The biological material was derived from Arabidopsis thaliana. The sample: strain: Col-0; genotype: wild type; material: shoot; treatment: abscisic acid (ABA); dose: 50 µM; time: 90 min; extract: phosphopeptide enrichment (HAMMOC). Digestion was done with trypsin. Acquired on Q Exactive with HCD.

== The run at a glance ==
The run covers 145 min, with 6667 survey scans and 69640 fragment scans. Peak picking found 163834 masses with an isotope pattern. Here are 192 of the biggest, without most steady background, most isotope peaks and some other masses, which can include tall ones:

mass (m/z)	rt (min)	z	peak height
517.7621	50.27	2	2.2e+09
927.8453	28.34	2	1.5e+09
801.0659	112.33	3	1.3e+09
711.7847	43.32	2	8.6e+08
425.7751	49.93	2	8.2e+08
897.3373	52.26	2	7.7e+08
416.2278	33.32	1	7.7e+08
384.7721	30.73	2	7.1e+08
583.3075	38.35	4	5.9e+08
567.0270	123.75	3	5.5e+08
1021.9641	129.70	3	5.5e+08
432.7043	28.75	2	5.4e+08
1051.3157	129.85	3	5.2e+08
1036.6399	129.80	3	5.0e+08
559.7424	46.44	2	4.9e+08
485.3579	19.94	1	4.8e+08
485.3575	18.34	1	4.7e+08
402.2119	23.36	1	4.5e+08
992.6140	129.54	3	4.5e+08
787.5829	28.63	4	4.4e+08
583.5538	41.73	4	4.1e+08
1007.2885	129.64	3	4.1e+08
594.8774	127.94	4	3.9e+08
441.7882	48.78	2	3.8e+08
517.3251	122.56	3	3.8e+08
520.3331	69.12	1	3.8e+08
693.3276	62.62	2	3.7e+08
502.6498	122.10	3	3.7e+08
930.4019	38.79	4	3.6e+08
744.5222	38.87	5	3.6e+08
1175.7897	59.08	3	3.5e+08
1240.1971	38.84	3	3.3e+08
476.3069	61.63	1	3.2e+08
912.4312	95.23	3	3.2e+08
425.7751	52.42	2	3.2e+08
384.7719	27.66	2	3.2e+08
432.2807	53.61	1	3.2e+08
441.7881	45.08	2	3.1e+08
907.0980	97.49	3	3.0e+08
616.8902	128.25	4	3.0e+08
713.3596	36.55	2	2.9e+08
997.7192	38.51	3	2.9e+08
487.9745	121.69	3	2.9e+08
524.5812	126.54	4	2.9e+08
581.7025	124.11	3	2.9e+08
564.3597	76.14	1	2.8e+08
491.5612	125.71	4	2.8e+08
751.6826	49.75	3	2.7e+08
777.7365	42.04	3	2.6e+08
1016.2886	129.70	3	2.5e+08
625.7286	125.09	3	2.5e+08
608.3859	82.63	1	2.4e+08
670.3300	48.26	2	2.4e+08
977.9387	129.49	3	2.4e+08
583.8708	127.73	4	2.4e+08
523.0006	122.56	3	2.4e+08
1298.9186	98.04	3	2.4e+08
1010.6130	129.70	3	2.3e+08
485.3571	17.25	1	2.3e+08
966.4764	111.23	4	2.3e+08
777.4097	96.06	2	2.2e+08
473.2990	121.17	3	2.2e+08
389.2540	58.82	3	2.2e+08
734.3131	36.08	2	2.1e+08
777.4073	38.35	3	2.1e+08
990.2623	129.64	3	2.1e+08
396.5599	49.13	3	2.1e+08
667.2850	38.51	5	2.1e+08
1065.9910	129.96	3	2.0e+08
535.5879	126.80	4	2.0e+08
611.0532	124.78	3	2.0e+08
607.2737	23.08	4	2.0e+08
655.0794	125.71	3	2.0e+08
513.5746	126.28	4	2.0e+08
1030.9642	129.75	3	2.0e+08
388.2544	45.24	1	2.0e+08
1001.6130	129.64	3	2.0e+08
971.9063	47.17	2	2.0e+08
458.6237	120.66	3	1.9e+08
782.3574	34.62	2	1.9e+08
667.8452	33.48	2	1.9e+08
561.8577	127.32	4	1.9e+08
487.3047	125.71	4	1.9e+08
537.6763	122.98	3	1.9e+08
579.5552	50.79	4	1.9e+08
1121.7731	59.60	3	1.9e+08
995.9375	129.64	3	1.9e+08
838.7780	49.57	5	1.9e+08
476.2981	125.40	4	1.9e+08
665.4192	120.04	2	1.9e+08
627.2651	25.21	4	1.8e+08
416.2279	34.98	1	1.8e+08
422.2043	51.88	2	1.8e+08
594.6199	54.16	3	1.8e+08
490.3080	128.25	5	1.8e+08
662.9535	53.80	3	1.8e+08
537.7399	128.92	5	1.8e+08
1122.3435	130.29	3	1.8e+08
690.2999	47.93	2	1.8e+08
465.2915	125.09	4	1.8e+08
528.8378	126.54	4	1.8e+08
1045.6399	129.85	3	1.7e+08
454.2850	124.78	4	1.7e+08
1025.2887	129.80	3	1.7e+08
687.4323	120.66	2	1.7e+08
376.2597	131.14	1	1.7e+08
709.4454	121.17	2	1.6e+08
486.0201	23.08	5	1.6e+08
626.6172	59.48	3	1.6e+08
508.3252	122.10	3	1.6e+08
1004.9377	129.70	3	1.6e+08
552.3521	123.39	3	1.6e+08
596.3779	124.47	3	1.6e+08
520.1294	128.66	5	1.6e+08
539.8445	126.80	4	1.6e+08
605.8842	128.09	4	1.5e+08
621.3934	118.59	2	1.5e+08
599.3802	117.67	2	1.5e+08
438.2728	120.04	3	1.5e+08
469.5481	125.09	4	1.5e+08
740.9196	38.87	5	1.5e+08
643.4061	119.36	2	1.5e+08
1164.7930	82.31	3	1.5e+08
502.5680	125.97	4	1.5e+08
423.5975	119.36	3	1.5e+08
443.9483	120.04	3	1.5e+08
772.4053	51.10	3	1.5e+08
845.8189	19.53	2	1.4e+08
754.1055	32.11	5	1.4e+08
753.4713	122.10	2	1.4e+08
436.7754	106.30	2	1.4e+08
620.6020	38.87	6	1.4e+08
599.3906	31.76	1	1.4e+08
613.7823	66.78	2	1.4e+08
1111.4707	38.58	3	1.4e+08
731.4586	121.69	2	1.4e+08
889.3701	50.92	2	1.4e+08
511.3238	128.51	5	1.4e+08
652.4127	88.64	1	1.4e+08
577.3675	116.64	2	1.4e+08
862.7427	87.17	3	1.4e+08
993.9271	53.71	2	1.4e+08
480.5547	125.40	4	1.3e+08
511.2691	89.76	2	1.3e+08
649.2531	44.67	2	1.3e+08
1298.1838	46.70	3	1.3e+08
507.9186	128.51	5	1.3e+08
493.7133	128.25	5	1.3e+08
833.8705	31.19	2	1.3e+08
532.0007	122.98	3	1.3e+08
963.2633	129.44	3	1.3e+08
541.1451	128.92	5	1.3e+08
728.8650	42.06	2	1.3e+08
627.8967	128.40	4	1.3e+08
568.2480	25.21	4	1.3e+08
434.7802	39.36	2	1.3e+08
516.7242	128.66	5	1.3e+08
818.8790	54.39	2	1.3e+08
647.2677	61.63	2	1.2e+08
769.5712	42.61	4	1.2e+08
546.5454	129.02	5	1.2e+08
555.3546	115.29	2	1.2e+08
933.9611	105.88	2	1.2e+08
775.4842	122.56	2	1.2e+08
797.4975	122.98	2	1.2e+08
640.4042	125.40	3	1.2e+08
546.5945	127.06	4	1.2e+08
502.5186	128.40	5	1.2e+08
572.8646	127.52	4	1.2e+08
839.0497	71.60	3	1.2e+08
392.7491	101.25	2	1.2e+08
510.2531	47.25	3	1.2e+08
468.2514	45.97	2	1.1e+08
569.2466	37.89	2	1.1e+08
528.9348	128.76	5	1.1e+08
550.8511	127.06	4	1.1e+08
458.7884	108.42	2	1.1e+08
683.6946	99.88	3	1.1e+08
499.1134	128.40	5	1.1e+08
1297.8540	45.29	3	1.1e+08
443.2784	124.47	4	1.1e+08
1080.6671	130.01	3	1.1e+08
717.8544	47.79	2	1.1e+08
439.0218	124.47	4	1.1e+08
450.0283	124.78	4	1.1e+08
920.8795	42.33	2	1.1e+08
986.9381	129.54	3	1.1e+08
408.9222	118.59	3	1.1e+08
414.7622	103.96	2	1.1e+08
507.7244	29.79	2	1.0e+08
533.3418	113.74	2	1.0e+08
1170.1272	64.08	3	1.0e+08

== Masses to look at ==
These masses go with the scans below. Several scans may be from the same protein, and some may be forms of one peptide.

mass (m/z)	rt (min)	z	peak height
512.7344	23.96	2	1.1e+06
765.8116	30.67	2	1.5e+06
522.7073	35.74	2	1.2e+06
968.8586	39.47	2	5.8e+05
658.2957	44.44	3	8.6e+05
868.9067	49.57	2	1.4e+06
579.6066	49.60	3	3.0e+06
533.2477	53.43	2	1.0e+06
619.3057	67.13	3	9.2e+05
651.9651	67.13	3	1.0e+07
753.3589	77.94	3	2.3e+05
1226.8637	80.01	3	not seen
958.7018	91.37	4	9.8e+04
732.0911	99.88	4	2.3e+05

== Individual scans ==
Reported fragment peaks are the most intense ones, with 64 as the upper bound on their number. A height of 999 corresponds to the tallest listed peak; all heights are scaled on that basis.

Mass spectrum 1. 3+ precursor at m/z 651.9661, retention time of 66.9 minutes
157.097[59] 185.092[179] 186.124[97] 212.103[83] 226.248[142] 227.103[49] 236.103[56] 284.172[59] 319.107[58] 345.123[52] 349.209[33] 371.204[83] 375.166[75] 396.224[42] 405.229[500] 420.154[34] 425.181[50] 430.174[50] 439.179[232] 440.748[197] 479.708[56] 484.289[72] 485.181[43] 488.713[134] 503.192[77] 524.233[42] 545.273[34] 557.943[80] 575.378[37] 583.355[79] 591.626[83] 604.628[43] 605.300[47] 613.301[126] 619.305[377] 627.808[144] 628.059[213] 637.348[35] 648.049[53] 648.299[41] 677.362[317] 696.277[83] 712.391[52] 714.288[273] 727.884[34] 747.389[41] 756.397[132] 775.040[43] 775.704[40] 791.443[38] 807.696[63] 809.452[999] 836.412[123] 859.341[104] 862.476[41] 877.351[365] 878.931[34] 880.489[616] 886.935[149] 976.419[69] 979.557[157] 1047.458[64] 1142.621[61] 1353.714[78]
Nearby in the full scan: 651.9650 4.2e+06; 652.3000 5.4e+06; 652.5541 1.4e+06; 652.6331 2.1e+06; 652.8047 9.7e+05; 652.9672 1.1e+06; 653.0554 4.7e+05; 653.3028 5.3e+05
Explained peaks: 284.17 -> y2; 371.20 -> y3; 484.29 -> y4; 583.36 -> y5; 809.45 -> y7; 405.23 -> y7²⁺; 880.49 -> y8; 440.75 -> y8²⁺; 979.56 -> y9; 1142.62 -> y10; 1353.71 -> y12; 677.36 -> y12²⁺; 727.88 -> y13²⁺; 756.40 -> y14²⁺; 836.41 -> y15²⁺; 557.94 -> y15³⁺; 886.94 -> y16²⁺; 591.63 -> y16³⁺; 791.44 -> y7-H2O; 396.22 -> y7-H2O²⁺; 862.48 -> y8-H2O; 747.39 -> y14-H2O²⁺; 185.09 -> b2-H3PO4; 345.12 -> b3-H3PO4; 503.19 -> b5-H3PO4; 714.29 -> b7-H3PO4; 877.35 -> b8-H3PO4; 976.42 -> b9-H3PO4; 1047.46 -> b10-H3PO4; 619.31 -> parent-H3PO4³⁺; 212.10 -> PN internal; 227.10 -> PE internal; 319.11 -> TC(+57.02)G internal; 375.17 -> PNY internal; 420.15 -> TC(+57.02)GT internal; 545.27 -> PNYVA internal
Possible peptides:
1) T(+79.97)TC(+57.02)GTPNYVAPEVLSHK 0.95
Source protein: CBL-interacting serine/threonine-protein kinase 8 (CIPK8, Q9STV4)

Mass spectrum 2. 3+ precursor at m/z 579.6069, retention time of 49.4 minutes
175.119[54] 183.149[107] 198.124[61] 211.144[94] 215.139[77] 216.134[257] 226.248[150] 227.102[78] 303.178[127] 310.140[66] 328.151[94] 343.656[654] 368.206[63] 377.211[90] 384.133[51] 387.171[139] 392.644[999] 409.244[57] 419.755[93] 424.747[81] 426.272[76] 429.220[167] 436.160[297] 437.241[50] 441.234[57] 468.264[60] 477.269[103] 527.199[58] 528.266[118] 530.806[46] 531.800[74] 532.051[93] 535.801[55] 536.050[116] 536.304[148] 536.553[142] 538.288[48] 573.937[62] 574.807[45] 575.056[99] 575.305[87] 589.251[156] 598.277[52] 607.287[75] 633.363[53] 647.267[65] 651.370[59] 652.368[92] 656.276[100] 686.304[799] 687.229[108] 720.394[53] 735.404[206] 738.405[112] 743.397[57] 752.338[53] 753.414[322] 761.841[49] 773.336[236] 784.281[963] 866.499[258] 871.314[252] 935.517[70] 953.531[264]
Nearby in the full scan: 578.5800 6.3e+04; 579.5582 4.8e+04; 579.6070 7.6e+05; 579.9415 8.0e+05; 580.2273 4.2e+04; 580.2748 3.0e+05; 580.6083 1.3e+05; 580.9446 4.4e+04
Explained peaks: 175.12 -> y1; 303.18 -> y2; 527.20 -> y4; 687.23 -> y5; 784.28 -> y6; 392.64 -> y6²⁺; 871.31 -> y7; 436.16 -> y7²⁺; 656.28 -> y11²⁺; 216.13 -> b2; 426.27 -> b4; 652.37 -> b6; 753.41 -> b7; 377.21 -> b7²⁺; 866.50 -> b8; 953.53 -> b9; 477.27 -> b9²⁺; 429.22 -> y4-H3PO4; 589.25 -> y5-H3PO4; 686.30 -> y6-H3PO4; 343.66 -> y6-H3PO4²⁺; 384.13 -> y6-NH3²⁺; 773.34 -> y7-H3PO4; 387.17 -> y7-H3PO4²⁺; 607.29 -> y11-H3PO4²⁺; 647.27 -> y11-H2O²⁺; 752.34 -> y13-H2O²⁺; 198.12 -> b2-H2O; 409.24 -> b4-NH3; 735.40 -> b7-H2O; 368.21 -> b7-H2O²⁺; 424.75 -> b8-H2O²⁺; 935.52 -> b9-H2O; 468.26 -> b9-H2O²⁺; 573.94 -> parent-NH3³⁺; 183.15 -> PL-CO internal; 211.14 -> PL internal; 215.14 -> TL internal; 227.10 -> PE internal; 310.14 -> PET-H2O internal; 328.15 -> PET internal; 437.24 -> PLPE internal; 441.23 -> LPET internal; 528.27 -> PETLS internal; 538.29 -> PLPET internal; 651.37 -> PLPETL internal
Possible peptides:
1) SKPLPETLSPC(+57.02)GS(+79.97)QR 0.99
Source protein: Serine/arginine repetitive matrix-like protein (At4g22190, Q8L4C5)

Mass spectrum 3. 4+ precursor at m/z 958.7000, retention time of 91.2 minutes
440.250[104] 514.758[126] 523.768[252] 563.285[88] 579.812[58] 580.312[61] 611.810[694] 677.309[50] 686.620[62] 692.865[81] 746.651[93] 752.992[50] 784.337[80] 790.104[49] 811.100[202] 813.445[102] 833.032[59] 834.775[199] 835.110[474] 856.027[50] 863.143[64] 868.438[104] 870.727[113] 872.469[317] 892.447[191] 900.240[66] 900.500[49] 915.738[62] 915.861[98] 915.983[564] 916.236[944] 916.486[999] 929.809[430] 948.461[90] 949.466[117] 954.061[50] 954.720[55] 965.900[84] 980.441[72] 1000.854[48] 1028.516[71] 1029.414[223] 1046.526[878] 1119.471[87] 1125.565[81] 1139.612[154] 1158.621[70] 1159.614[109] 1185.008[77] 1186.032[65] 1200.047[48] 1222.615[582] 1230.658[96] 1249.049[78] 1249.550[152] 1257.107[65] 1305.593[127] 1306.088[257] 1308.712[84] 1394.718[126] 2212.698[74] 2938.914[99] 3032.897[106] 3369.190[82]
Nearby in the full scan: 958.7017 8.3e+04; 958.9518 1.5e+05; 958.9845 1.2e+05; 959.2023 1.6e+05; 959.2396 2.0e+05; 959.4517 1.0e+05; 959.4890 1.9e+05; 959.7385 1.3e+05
Explained peaks: 1028.52 -> y9; 514.76 -> y9²⁺; 1125.57 -> y10; 563.29 -> y10²⁺; 1222.62 -> y11; 611.81 -> y11²⁺; 915.86 -> b17²⁺; 1029.41 -> b19²⁺; 686.62 -> b19³⁺; 1185.01 -> b22²⁺; 1249.05 -> b23²⁺; 833.03 -> b23³⁺; 1305.59 -> b24²⁺; 870.73 -> b24³⁺; 1158.62 -> y11-CH4SO; 579.81 -> y11-CH4SO²⁺; 980.44 -> b19-H3PO4²⁺; 1119.47 -> b21-H2O²⁺; 1200.05 -> b23-H3PO4²⁺; 440.25 -> QPTL internal; 580.31 -> y11-CH4SO²⁺ isotope; 1249.55 -> b23²⁺ isotope; 1306.09 -> b24²⁺ isotope
Possible peptides:
1) HSDFGHSIHM(+15.99)GMAS(+79.97)PAAVQPTLQLPPPPSEQPM(+15.99)VK 0.30
2) HS(+79.97)DFGHSIHMGM(+15.99)ASPAAVQPTLQLPPPPSEQPM(+15.99)VK 0.10
3) HS(+79.97)DFGHSIHM(+15.99)GMASPAAVQPTLQLPPPPSEQPM(+15.99)VK 0.10
4) HSDFGHS(+79.97)IHM(+15.99)GMASPAAVQPTLQLPPPPSEQPM(+15.99)VK 0.05
Source protein: AT-hook motif nuclear-localized protein 5 (AHL5, Q8GXB3), if the peptide is right

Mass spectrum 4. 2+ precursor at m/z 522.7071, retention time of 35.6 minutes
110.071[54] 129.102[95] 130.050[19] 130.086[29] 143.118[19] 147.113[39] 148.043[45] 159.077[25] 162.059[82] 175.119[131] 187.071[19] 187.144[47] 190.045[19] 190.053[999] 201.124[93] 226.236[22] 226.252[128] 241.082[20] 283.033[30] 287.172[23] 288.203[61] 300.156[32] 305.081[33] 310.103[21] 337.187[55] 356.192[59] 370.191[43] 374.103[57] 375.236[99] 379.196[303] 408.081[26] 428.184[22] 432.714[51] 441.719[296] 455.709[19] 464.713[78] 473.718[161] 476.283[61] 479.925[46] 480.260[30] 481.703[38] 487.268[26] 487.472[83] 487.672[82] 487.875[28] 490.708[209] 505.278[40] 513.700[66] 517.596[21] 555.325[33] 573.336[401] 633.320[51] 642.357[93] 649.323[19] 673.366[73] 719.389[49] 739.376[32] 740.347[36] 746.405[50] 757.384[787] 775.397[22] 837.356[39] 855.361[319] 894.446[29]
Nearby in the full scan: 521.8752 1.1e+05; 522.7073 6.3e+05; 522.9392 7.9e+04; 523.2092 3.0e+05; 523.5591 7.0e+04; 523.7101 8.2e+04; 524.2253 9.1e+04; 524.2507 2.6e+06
Explained peaks: 175.12 -> y1; 288.20 -> y2; 375.24 -> y3; 476.28 -> y4; 573.34 -> y5; 287.17 -> y5²⁺; 855.36 -> y7; 428.18 -> y7²⁺; 190.05 -> b1; 305.08 -> b2; 555.33 -> y5-H2O; 642.36 -> y6-H3PO4; 757.38 -> y7-H3PO4; 837.36 -> y7-H2O; 379.20 -> y7-H3PO4²⁺; 241.08 -> b2-CH4SO; 374.10 -> b3-H3PO4; 408.08 -> b3-CH4SO; 162.06 -> a1; 473.72 -> parent-H3PO4²⁺; 490.71 -> parent-CH4SO²⁺; 513.70 -> parent-H2O²⁺; 201.12 -> SI internal; 283.03 -> DS(+79.97) internal
Possible peptides:
1) (+42.01)-M(+15.99)DS(+79.97)PTSIR 0.99
Source protein: Serine/arginine repetitive matrix-like protein (At4g22190, Q8L4C5)

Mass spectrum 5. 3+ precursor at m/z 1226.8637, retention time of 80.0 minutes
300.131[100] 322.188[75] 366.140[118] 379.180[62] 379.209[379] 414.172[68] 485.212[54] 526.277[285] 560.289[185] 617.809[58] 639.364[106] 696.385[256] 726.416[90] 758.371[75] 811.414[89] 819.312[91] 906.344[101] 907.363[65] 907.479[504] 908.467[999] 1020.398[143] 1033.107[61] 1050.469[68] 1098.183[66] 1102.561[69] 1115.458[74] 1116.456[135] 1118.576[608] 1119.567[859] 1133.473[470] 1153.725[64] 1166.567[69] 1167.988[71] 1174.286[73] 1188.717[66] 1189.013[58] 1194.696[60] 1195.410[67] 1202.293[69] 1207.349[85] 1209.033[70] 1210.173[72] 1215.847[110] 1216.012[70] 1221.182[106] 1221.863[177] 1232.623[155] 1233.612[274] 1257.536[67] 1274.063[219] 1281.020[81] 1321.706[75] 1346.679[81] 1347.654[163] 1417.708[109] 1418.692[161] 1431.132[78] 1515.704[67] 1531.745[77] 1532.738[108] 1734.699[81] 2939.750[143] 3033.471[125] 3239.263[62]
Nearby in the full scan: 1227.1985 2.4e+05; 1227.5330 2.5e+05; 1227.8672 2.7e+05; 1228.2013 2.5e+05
Explained peaks: 322.19 -> y2; 379.21 -> y3; 526.28 -> y4; 639.36 -> y5; 696.39 -> y6; 907.48 -> y8; 1118.58 -> y10; 1232.62 -> y11; 1346.68 -> y12; 1417.71 -> y13; 1531.75 -> y14; 819.31 -> b9; 906.34 -> b10; 1020.40 -> b11; 1133.47 -> b12; 1734.70 -> b18; 1115.46 -> b12-H2O; 1116.46 -> b12-NH3; 1221.18 -> parent-NH3³⁺; 300.13 -> NNA internal; 414.17 -> NNNA internal; 1532.74 -> y14 isotope
Possible peptides:
1) TEESSGGGNSNIGSDNNNNNNANANNPNPNGLFGFR 0.90
Source protein: Serine/arginine repetitive matrix-like protein (At4g22190, Q8L4C5)

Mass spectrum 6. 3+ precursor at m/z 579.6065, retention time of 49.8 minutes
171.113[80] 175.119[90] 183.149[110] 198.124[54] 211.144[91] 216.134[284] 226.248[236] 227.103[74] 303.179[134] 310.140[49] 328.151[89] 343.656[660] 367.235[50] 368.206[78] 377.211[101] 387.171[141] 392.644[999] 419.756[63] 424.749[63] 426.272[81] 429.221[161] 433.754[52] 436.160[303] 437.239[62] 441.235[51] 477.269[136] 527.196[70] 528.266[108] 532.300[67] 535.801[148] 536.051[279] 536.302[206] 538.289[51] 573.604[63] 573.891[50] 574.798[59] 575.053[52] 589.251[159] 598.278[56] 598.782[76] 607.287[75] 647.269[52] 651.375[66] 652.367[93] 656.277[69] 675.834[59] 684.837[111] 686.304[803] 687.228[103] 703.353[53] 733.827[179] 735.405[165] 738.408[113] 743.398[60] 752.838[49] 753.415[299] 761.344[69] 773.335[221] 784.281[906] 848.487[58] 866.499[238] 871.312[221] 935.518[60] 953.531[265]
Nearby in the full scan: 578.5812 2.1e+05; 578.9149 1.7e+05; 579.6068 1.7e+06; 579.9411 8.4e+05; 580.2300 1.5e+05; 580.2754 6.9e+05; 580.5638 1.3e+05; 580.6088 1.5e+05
Same precursor as scan 2 and at about the same time. Shared peaks include that scan's y2, y4, y5, y6, y6²⁺, y7, y7²⁺ and y11²⁺.
Explained peaks: 175.12 -> y1; 303.18 -> y2; 527.20 -> y4; 687.23 -> y5; 784.28 -> y6; 392.64 -> y6²⁺; 871.31 -> y7; 436.16 -> y7²⁺; 656.28 -> y11²⁺; 761.34 -> y13²⁺; 216.13 -> b2; 426.27 -> b4; 652.37 -> b6; 753.42 -> b7; 377.21 -> b7²⁺; 866.50 -> b8; 433.75 -> b8²⁺; 953.53 -> b9; 477.27 -> b9²⁺; 429.22 -> y4-H3PO4; 589.25 -> y5-H3PO4; 686.30 -> y6-H3PO4; 343.66 -> y6-H3PO4²⁺; 773.34 -> y7-H3PO4; 387.17 -> y7-H3PO4²⁺; 607.29 -> y11-H3PO4²⁺; 647.27 -> y11-H2O²⁺; 198.12 -> b2-H2O; 735.41 -> b7-H2O; 368.21 -> b7-H2O²⁺; 848.49 -> b8-H2O; 424.75 -> b8-H2O²⁺; 935.52 -> b9-H2O; 573.60 -> parent-H2O³⁺; 183.15 -> PL-CO internal; 211.14 -> PL internal; 227.10 -> PE internal; 310.14 -> PET-H2O internal; 328.15 -> PET internal; 437.24 -> PLPE internal; 441.24 -> LPET internal; 528.27 -> PETLS internal; 538.29 -> PLPET internal; 651.38 -> PLPETL internal
Possible peptides:
1) SKPLPETLSPC(+57.02)GS(+79.97)QR 0.99
Source protein: Serine/arginine repetitive matrix-like protein (At4g22190, Q8L4C5)

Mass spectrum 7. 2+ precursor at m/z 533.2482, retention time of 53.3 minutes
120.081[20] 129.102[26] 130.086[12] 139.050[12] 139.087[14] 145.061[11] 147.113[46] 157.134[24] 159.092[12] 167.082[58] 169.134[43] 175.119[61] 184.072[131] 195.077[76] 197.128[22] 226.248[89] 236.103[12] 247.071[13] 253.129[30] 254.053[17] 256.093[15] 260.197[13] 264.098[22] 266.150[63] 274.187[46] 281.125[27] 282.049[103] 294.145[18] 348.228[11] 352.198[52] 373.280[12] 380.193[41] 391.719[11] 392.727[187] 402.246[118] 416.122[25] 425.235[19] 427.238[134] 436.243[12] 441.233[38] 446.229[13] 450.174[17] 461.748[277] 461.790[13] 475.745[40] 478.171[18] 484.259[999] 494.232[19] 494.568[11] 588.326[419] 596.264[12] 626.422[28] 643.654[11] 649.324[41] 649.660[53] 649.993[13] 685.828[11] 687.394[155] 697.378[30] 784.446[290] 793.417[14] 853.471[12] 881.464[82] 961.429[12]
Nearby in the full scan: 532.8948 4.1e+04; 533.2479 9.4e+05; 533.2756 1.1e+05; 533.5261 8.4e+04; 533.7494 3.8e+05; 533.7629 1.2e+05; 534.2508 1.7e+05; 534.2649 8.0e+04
Explained peaks: 175.12 -> y1; 274.19 -> y2; 402.25 -> y3; 588.33 -> y4; 687.39 -> y5; 784.45 -> y6; 392.73 -> y6²⁺; 282.05 -> b2; 478.17 -> b4; 853.47 -> y7-H3PO4; 427.24 -> y7-H3PO4²⁺; 184.07 -> b2-H3PO4; 281.13 -> b3-H3PO4; 380.19 -> b4-H3PO4; 254.05 -> a2; 450.17 -> a4; 484.26 -> parent-H3PO4²⁺; 169.13 -> PV-CO internal; 197.13 -> PV internal; 159.09 -> imm W
Possible peptides:
1) NS(+79.97)PVWQVR 0.99
Source protein: Serine/arginine repetitive matrix-like protein (At4g22190, Q8L4C5)

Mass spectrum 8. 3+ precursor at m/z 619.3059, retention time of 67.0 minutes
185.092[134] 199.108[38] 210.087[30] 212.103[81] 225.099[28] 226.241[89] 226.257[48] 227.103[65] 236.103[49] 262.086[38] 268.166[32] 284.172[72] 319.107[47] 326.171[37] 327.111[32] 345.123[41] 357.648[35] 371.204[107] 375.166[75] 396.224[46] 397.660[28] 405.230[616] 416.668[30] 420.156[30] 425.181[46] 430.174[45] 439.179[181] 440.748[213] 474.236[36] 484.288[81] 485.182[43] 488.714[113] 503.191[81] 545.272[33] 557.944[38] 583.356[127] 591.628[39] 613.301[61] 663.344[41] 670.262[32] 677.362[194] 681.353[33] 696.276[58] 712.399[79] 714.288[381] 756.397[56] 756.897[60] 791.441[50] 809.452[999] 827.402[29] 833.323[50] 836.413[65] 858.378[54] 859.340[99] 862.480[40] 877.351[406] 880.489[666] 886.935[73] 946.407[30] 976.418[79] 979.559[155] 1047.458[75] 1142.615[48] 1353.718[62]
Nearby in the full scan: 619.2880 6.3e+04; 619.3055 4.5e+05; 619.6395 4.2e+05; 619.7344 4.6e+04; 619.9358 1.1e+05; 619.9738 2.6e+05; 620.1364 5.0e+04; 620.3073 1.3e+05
Compared with scan 1, this peptide measures about 97.98 Da lighter. Recurring here: that scan's y10, y12, y12²⁺, y14²⁺, y15²⁺, y15³⁺, y16²⁺ and y16³⁺.
Explained peaks: 284.17 -> y2; 371.20 -> y3; 484.29 -> y4; 583.36 -> y5; 712.40 -> y6; 809.45 -> y7; 405.23 -> y7²⁺; 880.49 -> y8; 440.75 -> y8²⁺; 979.56 -> y9; 1142.62 -> y10; 1353.72 -> y12; 677.36 -> y12²⁺; 756.40 -> y14²⁺; 836.41 -> y15²⁺; 557.94 -> y15³⁺; 886.94 -> y16²⁺; 591.63 -> y16³⁺; 185.09 -> b2; 345.12 -> b3; 503.19 -> b5; 714.29 -> b7; 877.35 -> b8; 976.42 -> b9; 1047.46 -> b10; 791.44 -> y7-H2O; 396.22 -> y7-H2O²⁺; 862.48 -> y8-H2O; 827.40 -> y15-H2O²⁺; 327.11 -> b3-H2O; 485.18 -> b5-H2O; 696.28 -> b7-H2O; 859.34 -> b8-H2O; 613.30 -> parent-H2O³⁺; 199.11 -> TP internal; 212.10 -> PN internal; 225.10 -> SH internal; 227.10 -> PE internal; 262.09 -> TC(+57.02) internal; 268.17 -> VAP internal; 319.11 -> TC(+57.02)G internal; 326.17 -> PEV internal; 375.17 -> PNY internal; 420.16 -> TC(+57.02)GT internal; 474.24 -> PNYV internal; 545.27 -> PNYVA internal; 663.34 -> PEVLSH internal; 756.90 -> y14²⁺ isotope
Possible peptides:
1) T(-18.01)TC(+57.02)GTPNYVAPEVLSHK 0.80
2) TT(-18.01)C(+57.02)GTPNYVAPEVLSHK 0.10
Source protein: CBL-interacting serine/threonine-protein kinase 8 (CIPK8, Q9STV4)

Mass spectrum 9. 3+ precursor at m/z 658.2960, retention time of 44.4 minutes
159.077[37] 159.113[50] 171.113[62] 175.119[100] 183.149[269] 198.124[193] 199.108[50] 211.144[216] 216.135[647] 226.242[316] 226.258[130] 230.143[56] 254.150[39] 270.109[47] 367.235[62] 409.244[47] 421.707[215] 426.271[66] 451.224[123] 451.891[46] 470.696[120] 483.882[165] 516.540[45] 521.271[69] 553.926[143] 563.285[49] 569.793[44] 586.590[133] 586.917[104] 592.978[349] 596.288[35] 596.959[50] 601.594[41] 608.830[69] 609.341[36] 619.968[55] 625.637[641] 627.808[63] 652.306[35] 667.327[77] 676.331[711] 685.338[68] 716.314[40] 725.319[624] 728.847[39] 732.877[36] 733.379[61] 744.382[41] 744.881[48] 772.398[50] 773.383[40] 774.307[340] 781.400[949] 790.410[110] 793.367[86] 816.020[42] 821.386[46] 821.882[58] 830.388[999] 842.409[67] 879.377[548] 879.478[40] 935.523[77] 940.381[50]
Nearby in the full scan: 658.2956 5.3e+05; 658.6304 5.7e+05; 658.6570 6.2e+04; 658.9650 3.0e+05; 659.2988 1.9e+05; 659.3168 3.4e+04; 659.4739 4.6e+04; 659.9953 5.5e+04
Relative to scan 2, the neutral mass is about 236.07 Da heavier. Recurring here: scan 2's b2, b4 and y1. Shifted by that mass, divided by the ion's charge: that scan's y11²⁺ to 774.31 (y12²⁺ here).
Explained peaks: 175.12 -> y1; 230.14 -> y3²⁺; 940.38 -> y7; 470.70 -> y7²⁺; 774.31 -> y12²⁺; 879.38 -> y14²⁺; 586.59 -> y14³⁺; 216.14 -> b2; 426.27 -> b4; 842.41 -> y7-H3PO4; 421.71 -> y7-H3PO4²⁺; 725.32 -> y12-H3PO4²⁺; 830.39 -> y14-H3PO4²⁺; 198.12 -> b2-H2O; 199.11 -> b2-NH3; 409.24 -> b4-NH3; 935.52 -> b9-H3PO4; 625.64 -> parent-H3PO4³⁺; 183.15 -> PL-CO internal; 211.14 -> PL internal
Possible peptides:
1) SKPLPETLS(+79.97)PC(+57.02)GS(+79.97)QRR 0.80
2) SKPLPET(+79.97)LSPC(+57.02)GS(+79.97)QRR 0.10
Source protein: Serine/arginine repetitive matrix-like protein (At4g22190, Q8L4C5)

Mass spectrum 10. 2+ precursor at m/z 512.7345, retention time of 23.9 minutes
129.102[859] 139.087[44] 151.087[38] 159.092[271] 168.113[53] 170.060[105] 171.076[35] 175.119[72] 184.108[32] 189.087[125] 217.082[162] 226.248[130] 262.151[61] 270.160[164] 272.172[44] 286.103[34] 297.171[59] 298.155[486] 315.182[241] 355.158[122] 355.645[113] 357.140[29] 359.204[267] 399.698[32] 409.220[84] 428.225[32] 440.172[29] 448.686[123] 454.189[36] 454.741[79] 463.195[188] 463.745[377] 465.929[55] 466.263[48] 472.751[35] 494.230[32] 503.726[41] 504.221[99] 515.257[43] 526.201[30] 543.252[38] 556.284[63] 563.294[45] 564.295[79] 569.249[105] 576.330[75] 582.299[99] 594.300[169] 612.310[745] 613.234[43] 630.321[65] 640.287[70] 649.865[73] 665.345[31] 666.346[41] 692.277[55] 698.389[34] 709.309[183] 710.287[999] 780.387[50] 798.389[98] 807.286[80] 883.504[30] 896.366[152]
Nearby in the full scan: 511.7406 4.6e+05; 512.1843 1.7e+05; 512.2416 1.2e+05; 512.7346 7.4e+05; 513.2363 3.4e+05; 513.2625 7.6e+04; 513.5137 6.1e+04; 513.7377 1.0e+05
Explained peaks: 175.12 -> y1; 262.15 -> y2; 359.20 -> y3; 526.20 -> y4; 613.23 -> y5; 710.29 -> y6; 355.65 -> y6²⁺; 896.37 -> y7; 448.69 -> y7²⁺; 315.18 -> b2; 428.23 -> y4-H3PO4; 515.26 -> y5-H3PO4; 612.31 -> y6-H3PO4; 692.28 -> y6-H2O; 798.39 -> y7-H3PO4; 399.70 -> y7-H3PO4²⁺; 440.17 -> y7-NH3²⁺; 297.17 -> b2-H2O; 298.16 -> b2-NH3; 665.35 -> b6-H3PO4; 463.75 -> parent-H3PO4²⁺; 503.73 -> parent-H2O²⁺; 504.22 -> parent-NH3²⁺; 159.09 -> imm W
Possible peptides:
1) KWPSS(+79.97)PSR 0.98
Source protein: Serine/arginine repetitive matrix-like protein (At4g22190, Q8L4C5)

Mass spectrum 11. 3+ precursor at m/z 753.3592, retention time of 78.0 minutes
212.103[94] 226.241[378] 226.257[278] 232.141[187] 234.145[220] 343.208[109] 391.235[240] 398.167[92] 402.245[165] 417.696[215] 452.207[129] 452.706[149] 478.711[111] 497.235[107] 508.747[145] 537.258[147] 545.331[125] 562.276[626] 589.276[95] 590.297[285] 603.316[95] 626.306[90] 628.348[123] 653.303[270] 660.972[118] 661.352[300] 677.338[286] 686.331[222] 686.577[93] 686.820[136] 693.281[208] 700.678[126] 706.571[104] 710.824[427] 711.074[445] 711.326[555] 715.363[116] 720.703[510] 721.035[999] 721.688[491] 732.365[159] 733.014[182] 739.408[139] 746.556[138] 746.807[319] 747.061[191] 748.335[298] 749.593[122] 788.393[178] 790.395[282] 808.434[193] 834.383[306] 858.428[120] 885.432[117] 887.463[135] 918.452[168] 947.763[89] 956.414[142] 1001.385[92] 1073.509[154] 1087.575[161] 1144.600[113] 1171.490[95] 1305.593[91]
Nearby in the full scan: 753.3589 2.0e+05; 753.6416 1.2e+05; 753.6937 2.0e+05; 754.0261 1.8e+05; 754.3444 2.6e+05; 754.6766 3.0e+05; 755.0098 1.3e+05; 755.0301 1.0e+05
Explained peaks: 234.15 -> y2; 590.30 -> y5; 834.38 -> y7; 417.70 -> y7²⁺; 1001.39 -> y8; 1171.49 -> y10; 391.24 -> b3; 603.32 -> b5; 788.39 -> b7; 887.46 -> b8; 1087.58 -> b10; 1144.60 -> b11; 452.21 -> y8-H3PO4²⁺; 508.75 -> y9-H3PO4²⁺; 1073.51 -> y10-H3PO4; 537.26 -> y10-H3PO4²⁺; 885.43 -> y17-H3PO4²⁺; 720.70 -> parent-H3PO4³⁺; 398.17 -> PDGQ internal; 497.24 -> PDGQV internal; 452.71 -> y8-H3PO4²⁺ isotope; 721.04 -> parent-H3PO4³⁺ isotope
Possible peptides:
1) KYVPDGQVSLGLS(+79.97)PM(+15.99)PC(+57.02)VSK 0.99
Source protein: AT-hook motif nuclear-localized protein 5 (AHL5, Q8GXB3)

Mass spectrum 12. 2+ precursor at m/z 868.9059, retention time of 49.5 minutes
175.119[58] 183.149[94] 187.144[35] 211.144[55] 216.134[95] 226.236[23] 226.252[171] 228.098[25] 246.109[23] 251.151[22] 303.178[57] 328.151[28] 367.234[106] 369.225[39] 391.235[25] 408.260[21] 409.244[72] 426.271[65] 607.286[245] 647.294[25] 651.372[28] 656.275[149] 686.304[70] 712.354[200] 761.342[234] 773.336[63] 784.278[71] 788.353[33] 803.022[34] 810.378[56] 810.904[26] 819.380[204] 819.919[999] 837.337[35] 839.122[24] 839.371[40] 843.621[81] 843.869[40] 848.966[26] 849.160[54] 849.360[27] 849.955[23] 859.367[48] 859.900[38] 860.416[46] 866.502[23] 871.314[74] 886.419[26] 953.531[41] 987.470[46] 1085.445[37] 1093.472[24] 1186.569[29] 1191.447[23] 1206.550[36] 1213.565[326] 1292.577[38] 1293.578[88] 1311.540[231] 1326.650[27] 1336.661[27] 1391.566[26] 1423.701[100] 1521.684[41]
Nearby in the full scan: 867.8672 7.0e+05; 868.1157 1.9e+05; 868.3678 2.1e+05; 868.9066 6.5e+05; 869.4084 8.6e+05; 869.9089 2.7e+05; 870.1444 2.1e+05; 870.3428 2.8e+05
The same neutral mass as scan 6, in a different charge state and at about the same time. Recurring here: that scan's b8, b9, y1, y2, y6, y7, y11²⁺ and y13²⁺.
Explained peaks: 175.12 -> y1; 303.18 -> y2; 784.28 -> y6; 871.31 -> y7; 1085.45 -> y9; 1311.54 -> y11; 656.28 -> y11²⁺; 1521.68 -> y13; 761.34 -> y13²⁺; 216.13 -> b2; 426.27 -> b4; 866.50 -> b8; 953.53 -> b9; 686.30 -> y6-H3PO4; 773.34 -> y7-H3PO4; 886.42 -> y8-H3PO4; 987.47 -> y9-H3PO4; 1213.57 -> y11-H3PO4; 607.29 -> y11-H3PO4²⁺; 1326.65 -> y12-H3PO4; 1423.70 -> y13-H3PO4; 712.35 -> y13-H3PO4²⁺; 408.26 -> b4-H2O; 409.24 -> b4-NH3; 1336.66 -> b13-H3PO4; 819.92 -> parent-H3PO4²⁺; 859.90 -> parent-H2O²⁺; 183.15 -> PL-CO internal; 211.14 -> PL internal; 328.15 -> PET internal; 651.37 -> PLPETL internal
Possible peptides:
1) SKPLPETLSPC(+57.02)GS(+79.97)QR 0.99
Source protein: Serine/arginine repetitive matrix-like protein (At4g22190, Q8L4C5)

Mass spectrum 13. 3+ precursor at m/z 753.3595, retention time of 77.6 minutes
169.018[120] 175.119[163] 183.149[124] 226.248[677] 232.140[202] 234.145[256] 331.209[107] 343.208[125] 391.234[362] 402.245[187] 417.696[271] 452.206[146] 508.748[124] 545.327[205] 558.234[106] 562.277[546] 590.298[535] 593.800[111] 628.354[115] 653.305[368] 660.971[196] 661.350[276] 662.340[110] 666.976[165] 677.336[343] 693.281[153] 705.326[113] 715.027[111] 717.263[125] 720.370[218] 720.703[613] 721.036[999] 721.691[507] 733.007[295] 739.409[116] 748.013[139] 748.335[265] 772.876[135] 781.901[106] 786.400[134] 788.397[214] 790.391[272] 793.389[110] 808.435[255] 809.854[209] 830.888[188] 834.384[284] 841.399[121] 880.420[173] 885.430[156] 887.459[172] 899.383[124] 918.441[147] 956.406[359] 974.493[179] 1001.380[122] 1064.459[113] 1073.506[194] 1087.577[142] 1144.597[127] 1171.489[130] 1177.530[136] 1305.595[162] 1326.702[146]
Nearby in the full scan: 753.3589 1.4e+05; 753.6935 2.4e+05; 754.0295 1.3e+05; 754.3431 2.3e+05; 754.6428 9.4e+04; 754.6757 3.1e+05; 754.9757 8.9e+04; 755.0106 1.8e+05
The same precursor as scan 11 and at about the same time. Shared peaks include scan 11's b10, b11, y2, y5, y7, y7²⁺, y8 and y10.
Explained peaks: 234.15 -> y2; 590.30 -> y5; 834.38 -> y7; 417.70 -> y7²⁺; 1001.38 -> y8; 1171.49 -> y10; 391.23 -> b3; 788.40 -> b7; 887.46 -> b8; 974.49 -> b9; 1087.58 -> b10; 1144.60 -> b11; 452.21 -> y8-H3PO4²⁺; 508.75 -> y9-H3PO4²⁺; 1073.51 -> y10-H3PO4; 593.80 -> y11-H3PO4²⁺; 885.43 -> y17-H3PO4²⁺; 1326.70 -> b13-H3PO4; 720.70 -> parent-H3PO4³⁺; 721.04 -> parent-H3PO4³⁺ isotope
Possible peptides:
1) KYVPDGQVSLGLS(+79.97)PM(+15.99)PC(+57.02)VSK 0.99
Source protein: AT-hook motif nuclear-localized protein 5 (AHL5, Q8GXB3)

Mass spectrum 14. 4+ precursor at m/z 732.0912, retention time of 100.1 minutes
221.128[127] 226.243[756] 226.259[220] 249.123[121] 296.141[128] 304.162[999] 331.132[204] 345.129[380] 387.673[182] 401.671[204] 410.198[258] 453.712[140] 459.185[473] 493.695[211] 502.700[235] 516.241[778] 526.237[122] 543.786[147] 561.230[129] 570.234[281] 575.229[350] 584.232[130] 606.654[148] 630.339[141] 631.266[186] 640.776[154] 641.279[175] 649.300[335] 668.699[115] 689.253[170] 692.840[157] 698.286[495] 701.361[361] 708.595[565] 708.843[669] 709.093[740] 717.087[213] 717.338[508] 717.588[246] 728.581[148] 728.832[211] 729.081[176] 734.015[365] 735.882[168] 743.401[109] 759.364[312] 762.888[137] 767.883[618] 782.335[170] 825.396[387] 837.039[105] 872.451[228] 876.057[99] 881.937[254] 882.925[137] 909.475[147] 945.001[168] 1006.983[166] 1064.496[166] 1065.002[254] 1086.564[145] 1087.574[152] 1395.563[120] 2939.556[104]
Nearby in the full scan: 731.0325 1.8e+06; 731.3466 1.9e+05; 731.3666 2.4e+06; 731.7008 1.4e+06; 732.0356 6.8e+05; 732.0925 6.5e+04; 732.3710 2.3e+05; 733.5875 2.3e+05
Explained peaks: no assignments
Possible peptides: no confident match

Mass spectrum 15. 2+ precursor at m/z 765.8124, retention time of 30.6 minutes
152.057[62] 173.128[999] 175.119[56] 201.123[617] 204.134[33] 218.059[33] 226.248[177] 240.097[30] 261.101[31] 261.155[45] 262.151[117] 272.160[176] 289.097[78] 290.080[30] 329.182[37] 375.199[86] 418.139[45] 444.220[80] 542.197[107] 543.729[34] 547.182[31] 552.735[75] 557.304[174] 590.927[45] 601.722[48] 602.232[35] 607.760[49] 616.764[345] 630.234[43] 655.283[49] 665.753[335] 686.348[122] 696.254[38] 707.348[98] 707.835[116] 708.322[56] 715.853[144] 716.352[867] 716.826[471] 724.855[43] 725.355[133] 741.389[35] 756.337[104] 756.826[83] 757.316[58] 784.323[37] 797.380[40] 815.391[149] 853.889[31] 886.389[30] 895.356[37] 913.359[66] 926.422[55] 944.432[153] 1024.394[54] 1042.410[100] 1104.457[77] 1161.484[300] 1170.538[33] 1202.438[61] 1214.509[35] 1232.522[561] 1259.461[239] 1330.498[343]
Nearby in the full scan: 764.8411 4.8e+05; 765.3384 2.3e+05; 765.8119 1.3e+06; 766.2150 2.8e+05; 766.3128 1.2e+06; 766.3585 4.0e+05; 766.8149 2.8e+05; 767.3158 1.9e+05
Explained peaks: 204.13 -> y2; 261.16 -> y3; 375.20 -> y5; 542.20 -> y6; 655.28 -> y7; 784.32 -> y8; 913.36 -> y9; 1042.41 -> y10; 1202.44 -> y11; 601.72 -> y11²⁺; 1259.46 -> y12; 630.23 -> y12²⁺; 1330.50 -> y13; 665.75 -> y13²⁺; 201.12 -> b2; 272.16 -> b3; 329.18 -> b4; 444.22 -> y6-H3PO4; 557.30 -> y7-H3PO4; 686.35 -> y8-H3PO4; 815.39 -> y9-H3PO4; 895.36 -> y9-H2O; 944.43 -> y10-H3PO4; 1024.39 -> y10-H2O; 1104.46 -> y11-H3PO4; 552.74 -> y11-H3PO4²⁺; 1161.48 -> y12-H3PO4; 1232.52 -> y13-H3PO4; 616.76 -> y13-H3PO4²⁺; 173.13 -> a2; 716.83 -> parent-H3PO4²⁺; 218.06 -> GC(+57.02) internal; 289.10 -> AGC(+57.02) internal; 290.08 -> C(+57.02)E internal; 418.14 -> AGC(+57.02)E internal
Possible peptides:
1) TVAGC(+57.02)EEELS(+79.97)GGGGK 0.99
Source protein: BTB/POZ and MATH domain-containing protein 4 (BPM4, Q9SRV1)

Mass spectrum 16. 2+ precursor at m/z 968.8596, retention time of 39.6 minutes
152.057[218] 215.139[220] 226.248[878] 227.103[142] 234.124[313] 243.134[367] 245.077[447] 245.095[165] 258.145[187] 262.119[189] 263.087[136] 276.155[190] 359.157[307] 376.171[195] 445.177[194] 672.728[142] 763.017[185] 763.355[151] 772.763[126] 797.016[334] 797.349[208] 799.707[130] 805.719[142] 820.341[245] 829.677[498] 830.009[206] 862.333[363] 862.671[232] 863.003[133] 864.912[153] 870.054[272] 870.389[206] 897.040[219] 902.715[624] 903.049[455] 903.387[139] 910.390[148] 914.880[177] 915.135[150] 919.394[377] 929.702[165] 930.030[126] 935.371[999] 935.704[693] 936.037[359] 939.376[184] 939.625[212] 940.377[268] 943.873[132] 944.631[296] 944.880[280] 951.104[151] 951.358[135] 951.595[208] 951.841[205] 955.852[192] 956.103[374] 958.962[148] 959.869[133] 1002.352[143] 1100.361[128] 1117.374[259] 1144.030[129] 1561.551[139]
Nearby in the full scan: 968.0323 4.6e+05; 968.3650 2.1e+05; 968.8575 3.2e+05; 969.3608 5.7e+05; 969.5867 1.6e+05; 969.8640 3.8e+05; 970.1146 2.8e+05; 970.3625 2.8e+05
Explained peaks: 263.09 -> y2; 376.17 -> y3; 820.34 -> y7; 935.37 -> y8; 1002.35 -> b9; 1117.37 -> b10; 1561.55 -> b14; 245.08 -> y2-H2O; 1100.36 -> b10-NH3; 959.87 -> parent-H2O²⁺
Possible peptides:
1) NNNDNNNSDDPM(+15.99)AELED 0.90
Source protein: BTB/POZ and MATH domain-containing protein 4 (BPM4, Q9SRV1)

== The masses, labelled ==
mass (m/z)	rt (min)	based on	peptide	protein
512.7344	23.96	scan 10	KWPSS(+79.97)PSR	Serine/arginine repetitive matrix-like protein (Q8L4C5)
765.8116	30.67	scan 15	TVAGC(+57.02)EEELS(+79.97)GGGGK	BPM4
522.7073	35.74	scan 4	(+42.01)-M(+15.99)DS(+79.97)PTSIR	Serine/arginine repetitive matrix-like protein (Q8L4C5)
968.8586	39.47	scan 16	NNNDNNNSDDPM(+15.99)AELED	BPM4
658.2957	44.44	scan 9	SKPLPETLS(+79.97)PC(+57.02)GS(+79.97)QRR (site uncertain)	Serine/arginine repetitive matrix-like protein (Q8L4C5)
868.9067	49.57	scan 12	SKPLPETLSPC(+57.02)GS(+79.97)QR	Serine/arginine repetitive matrix-like protein (Q8L4C5)
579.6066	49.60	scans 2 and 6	SKPLPETLSPC(+57.02)GS(+79.97)QR	Serine/arginine repetitive matrix-like protein (Q8L4C5)
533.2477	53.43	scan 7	NS(+79.97)PVWQVR	Serine/arginine repetitive matrix-like protein (Q8L4C5)
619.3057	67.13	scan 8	T(-18.01)TC(+57.02)GTPNYVAPEVLSHK (site uncertain)	CIPK8
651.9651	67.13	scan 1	T(+79.97)TC(+57.02)GTPNYVAPEVLSHK	CIPK8
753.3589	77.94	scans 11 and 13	KYVPDGQVSLGLS(+79.97)PM(+15.99)PC(+57.02)VSK	AHL5
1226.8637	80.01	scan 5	TEESSGGGNSNIGSDNNNNNNANANNPNPNGLFGFR	Serine/arginine repetitive matrix-like protein (Q8L4C5)
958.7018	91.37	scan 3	HSDFGHSIHM(+15.99)GMAS(+79.97)PAAVQPTLQLPPPPSEQPM(+15.99)VK (only a guess)	AHL5, if the peptide is right
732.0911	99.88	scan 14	unlabelled	-

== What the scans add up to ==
- Scans 2, 4, 5, 6, 7, 9, 10 and 12: 6 peptides of Serine/arginine repetitive matrix-like protein (At4g22190, Q8L4C5). These scans cover residues 49-72, 262-269, 277-284 and 344-379 of its 387 residues.
- Scans 15 and 16: 2 peptides of BTB/POZ and MATH domain-containing protein 4 (BPM4, Q9SRV1). These scans cover residues 386-400 and 449-465 of its 465 residues.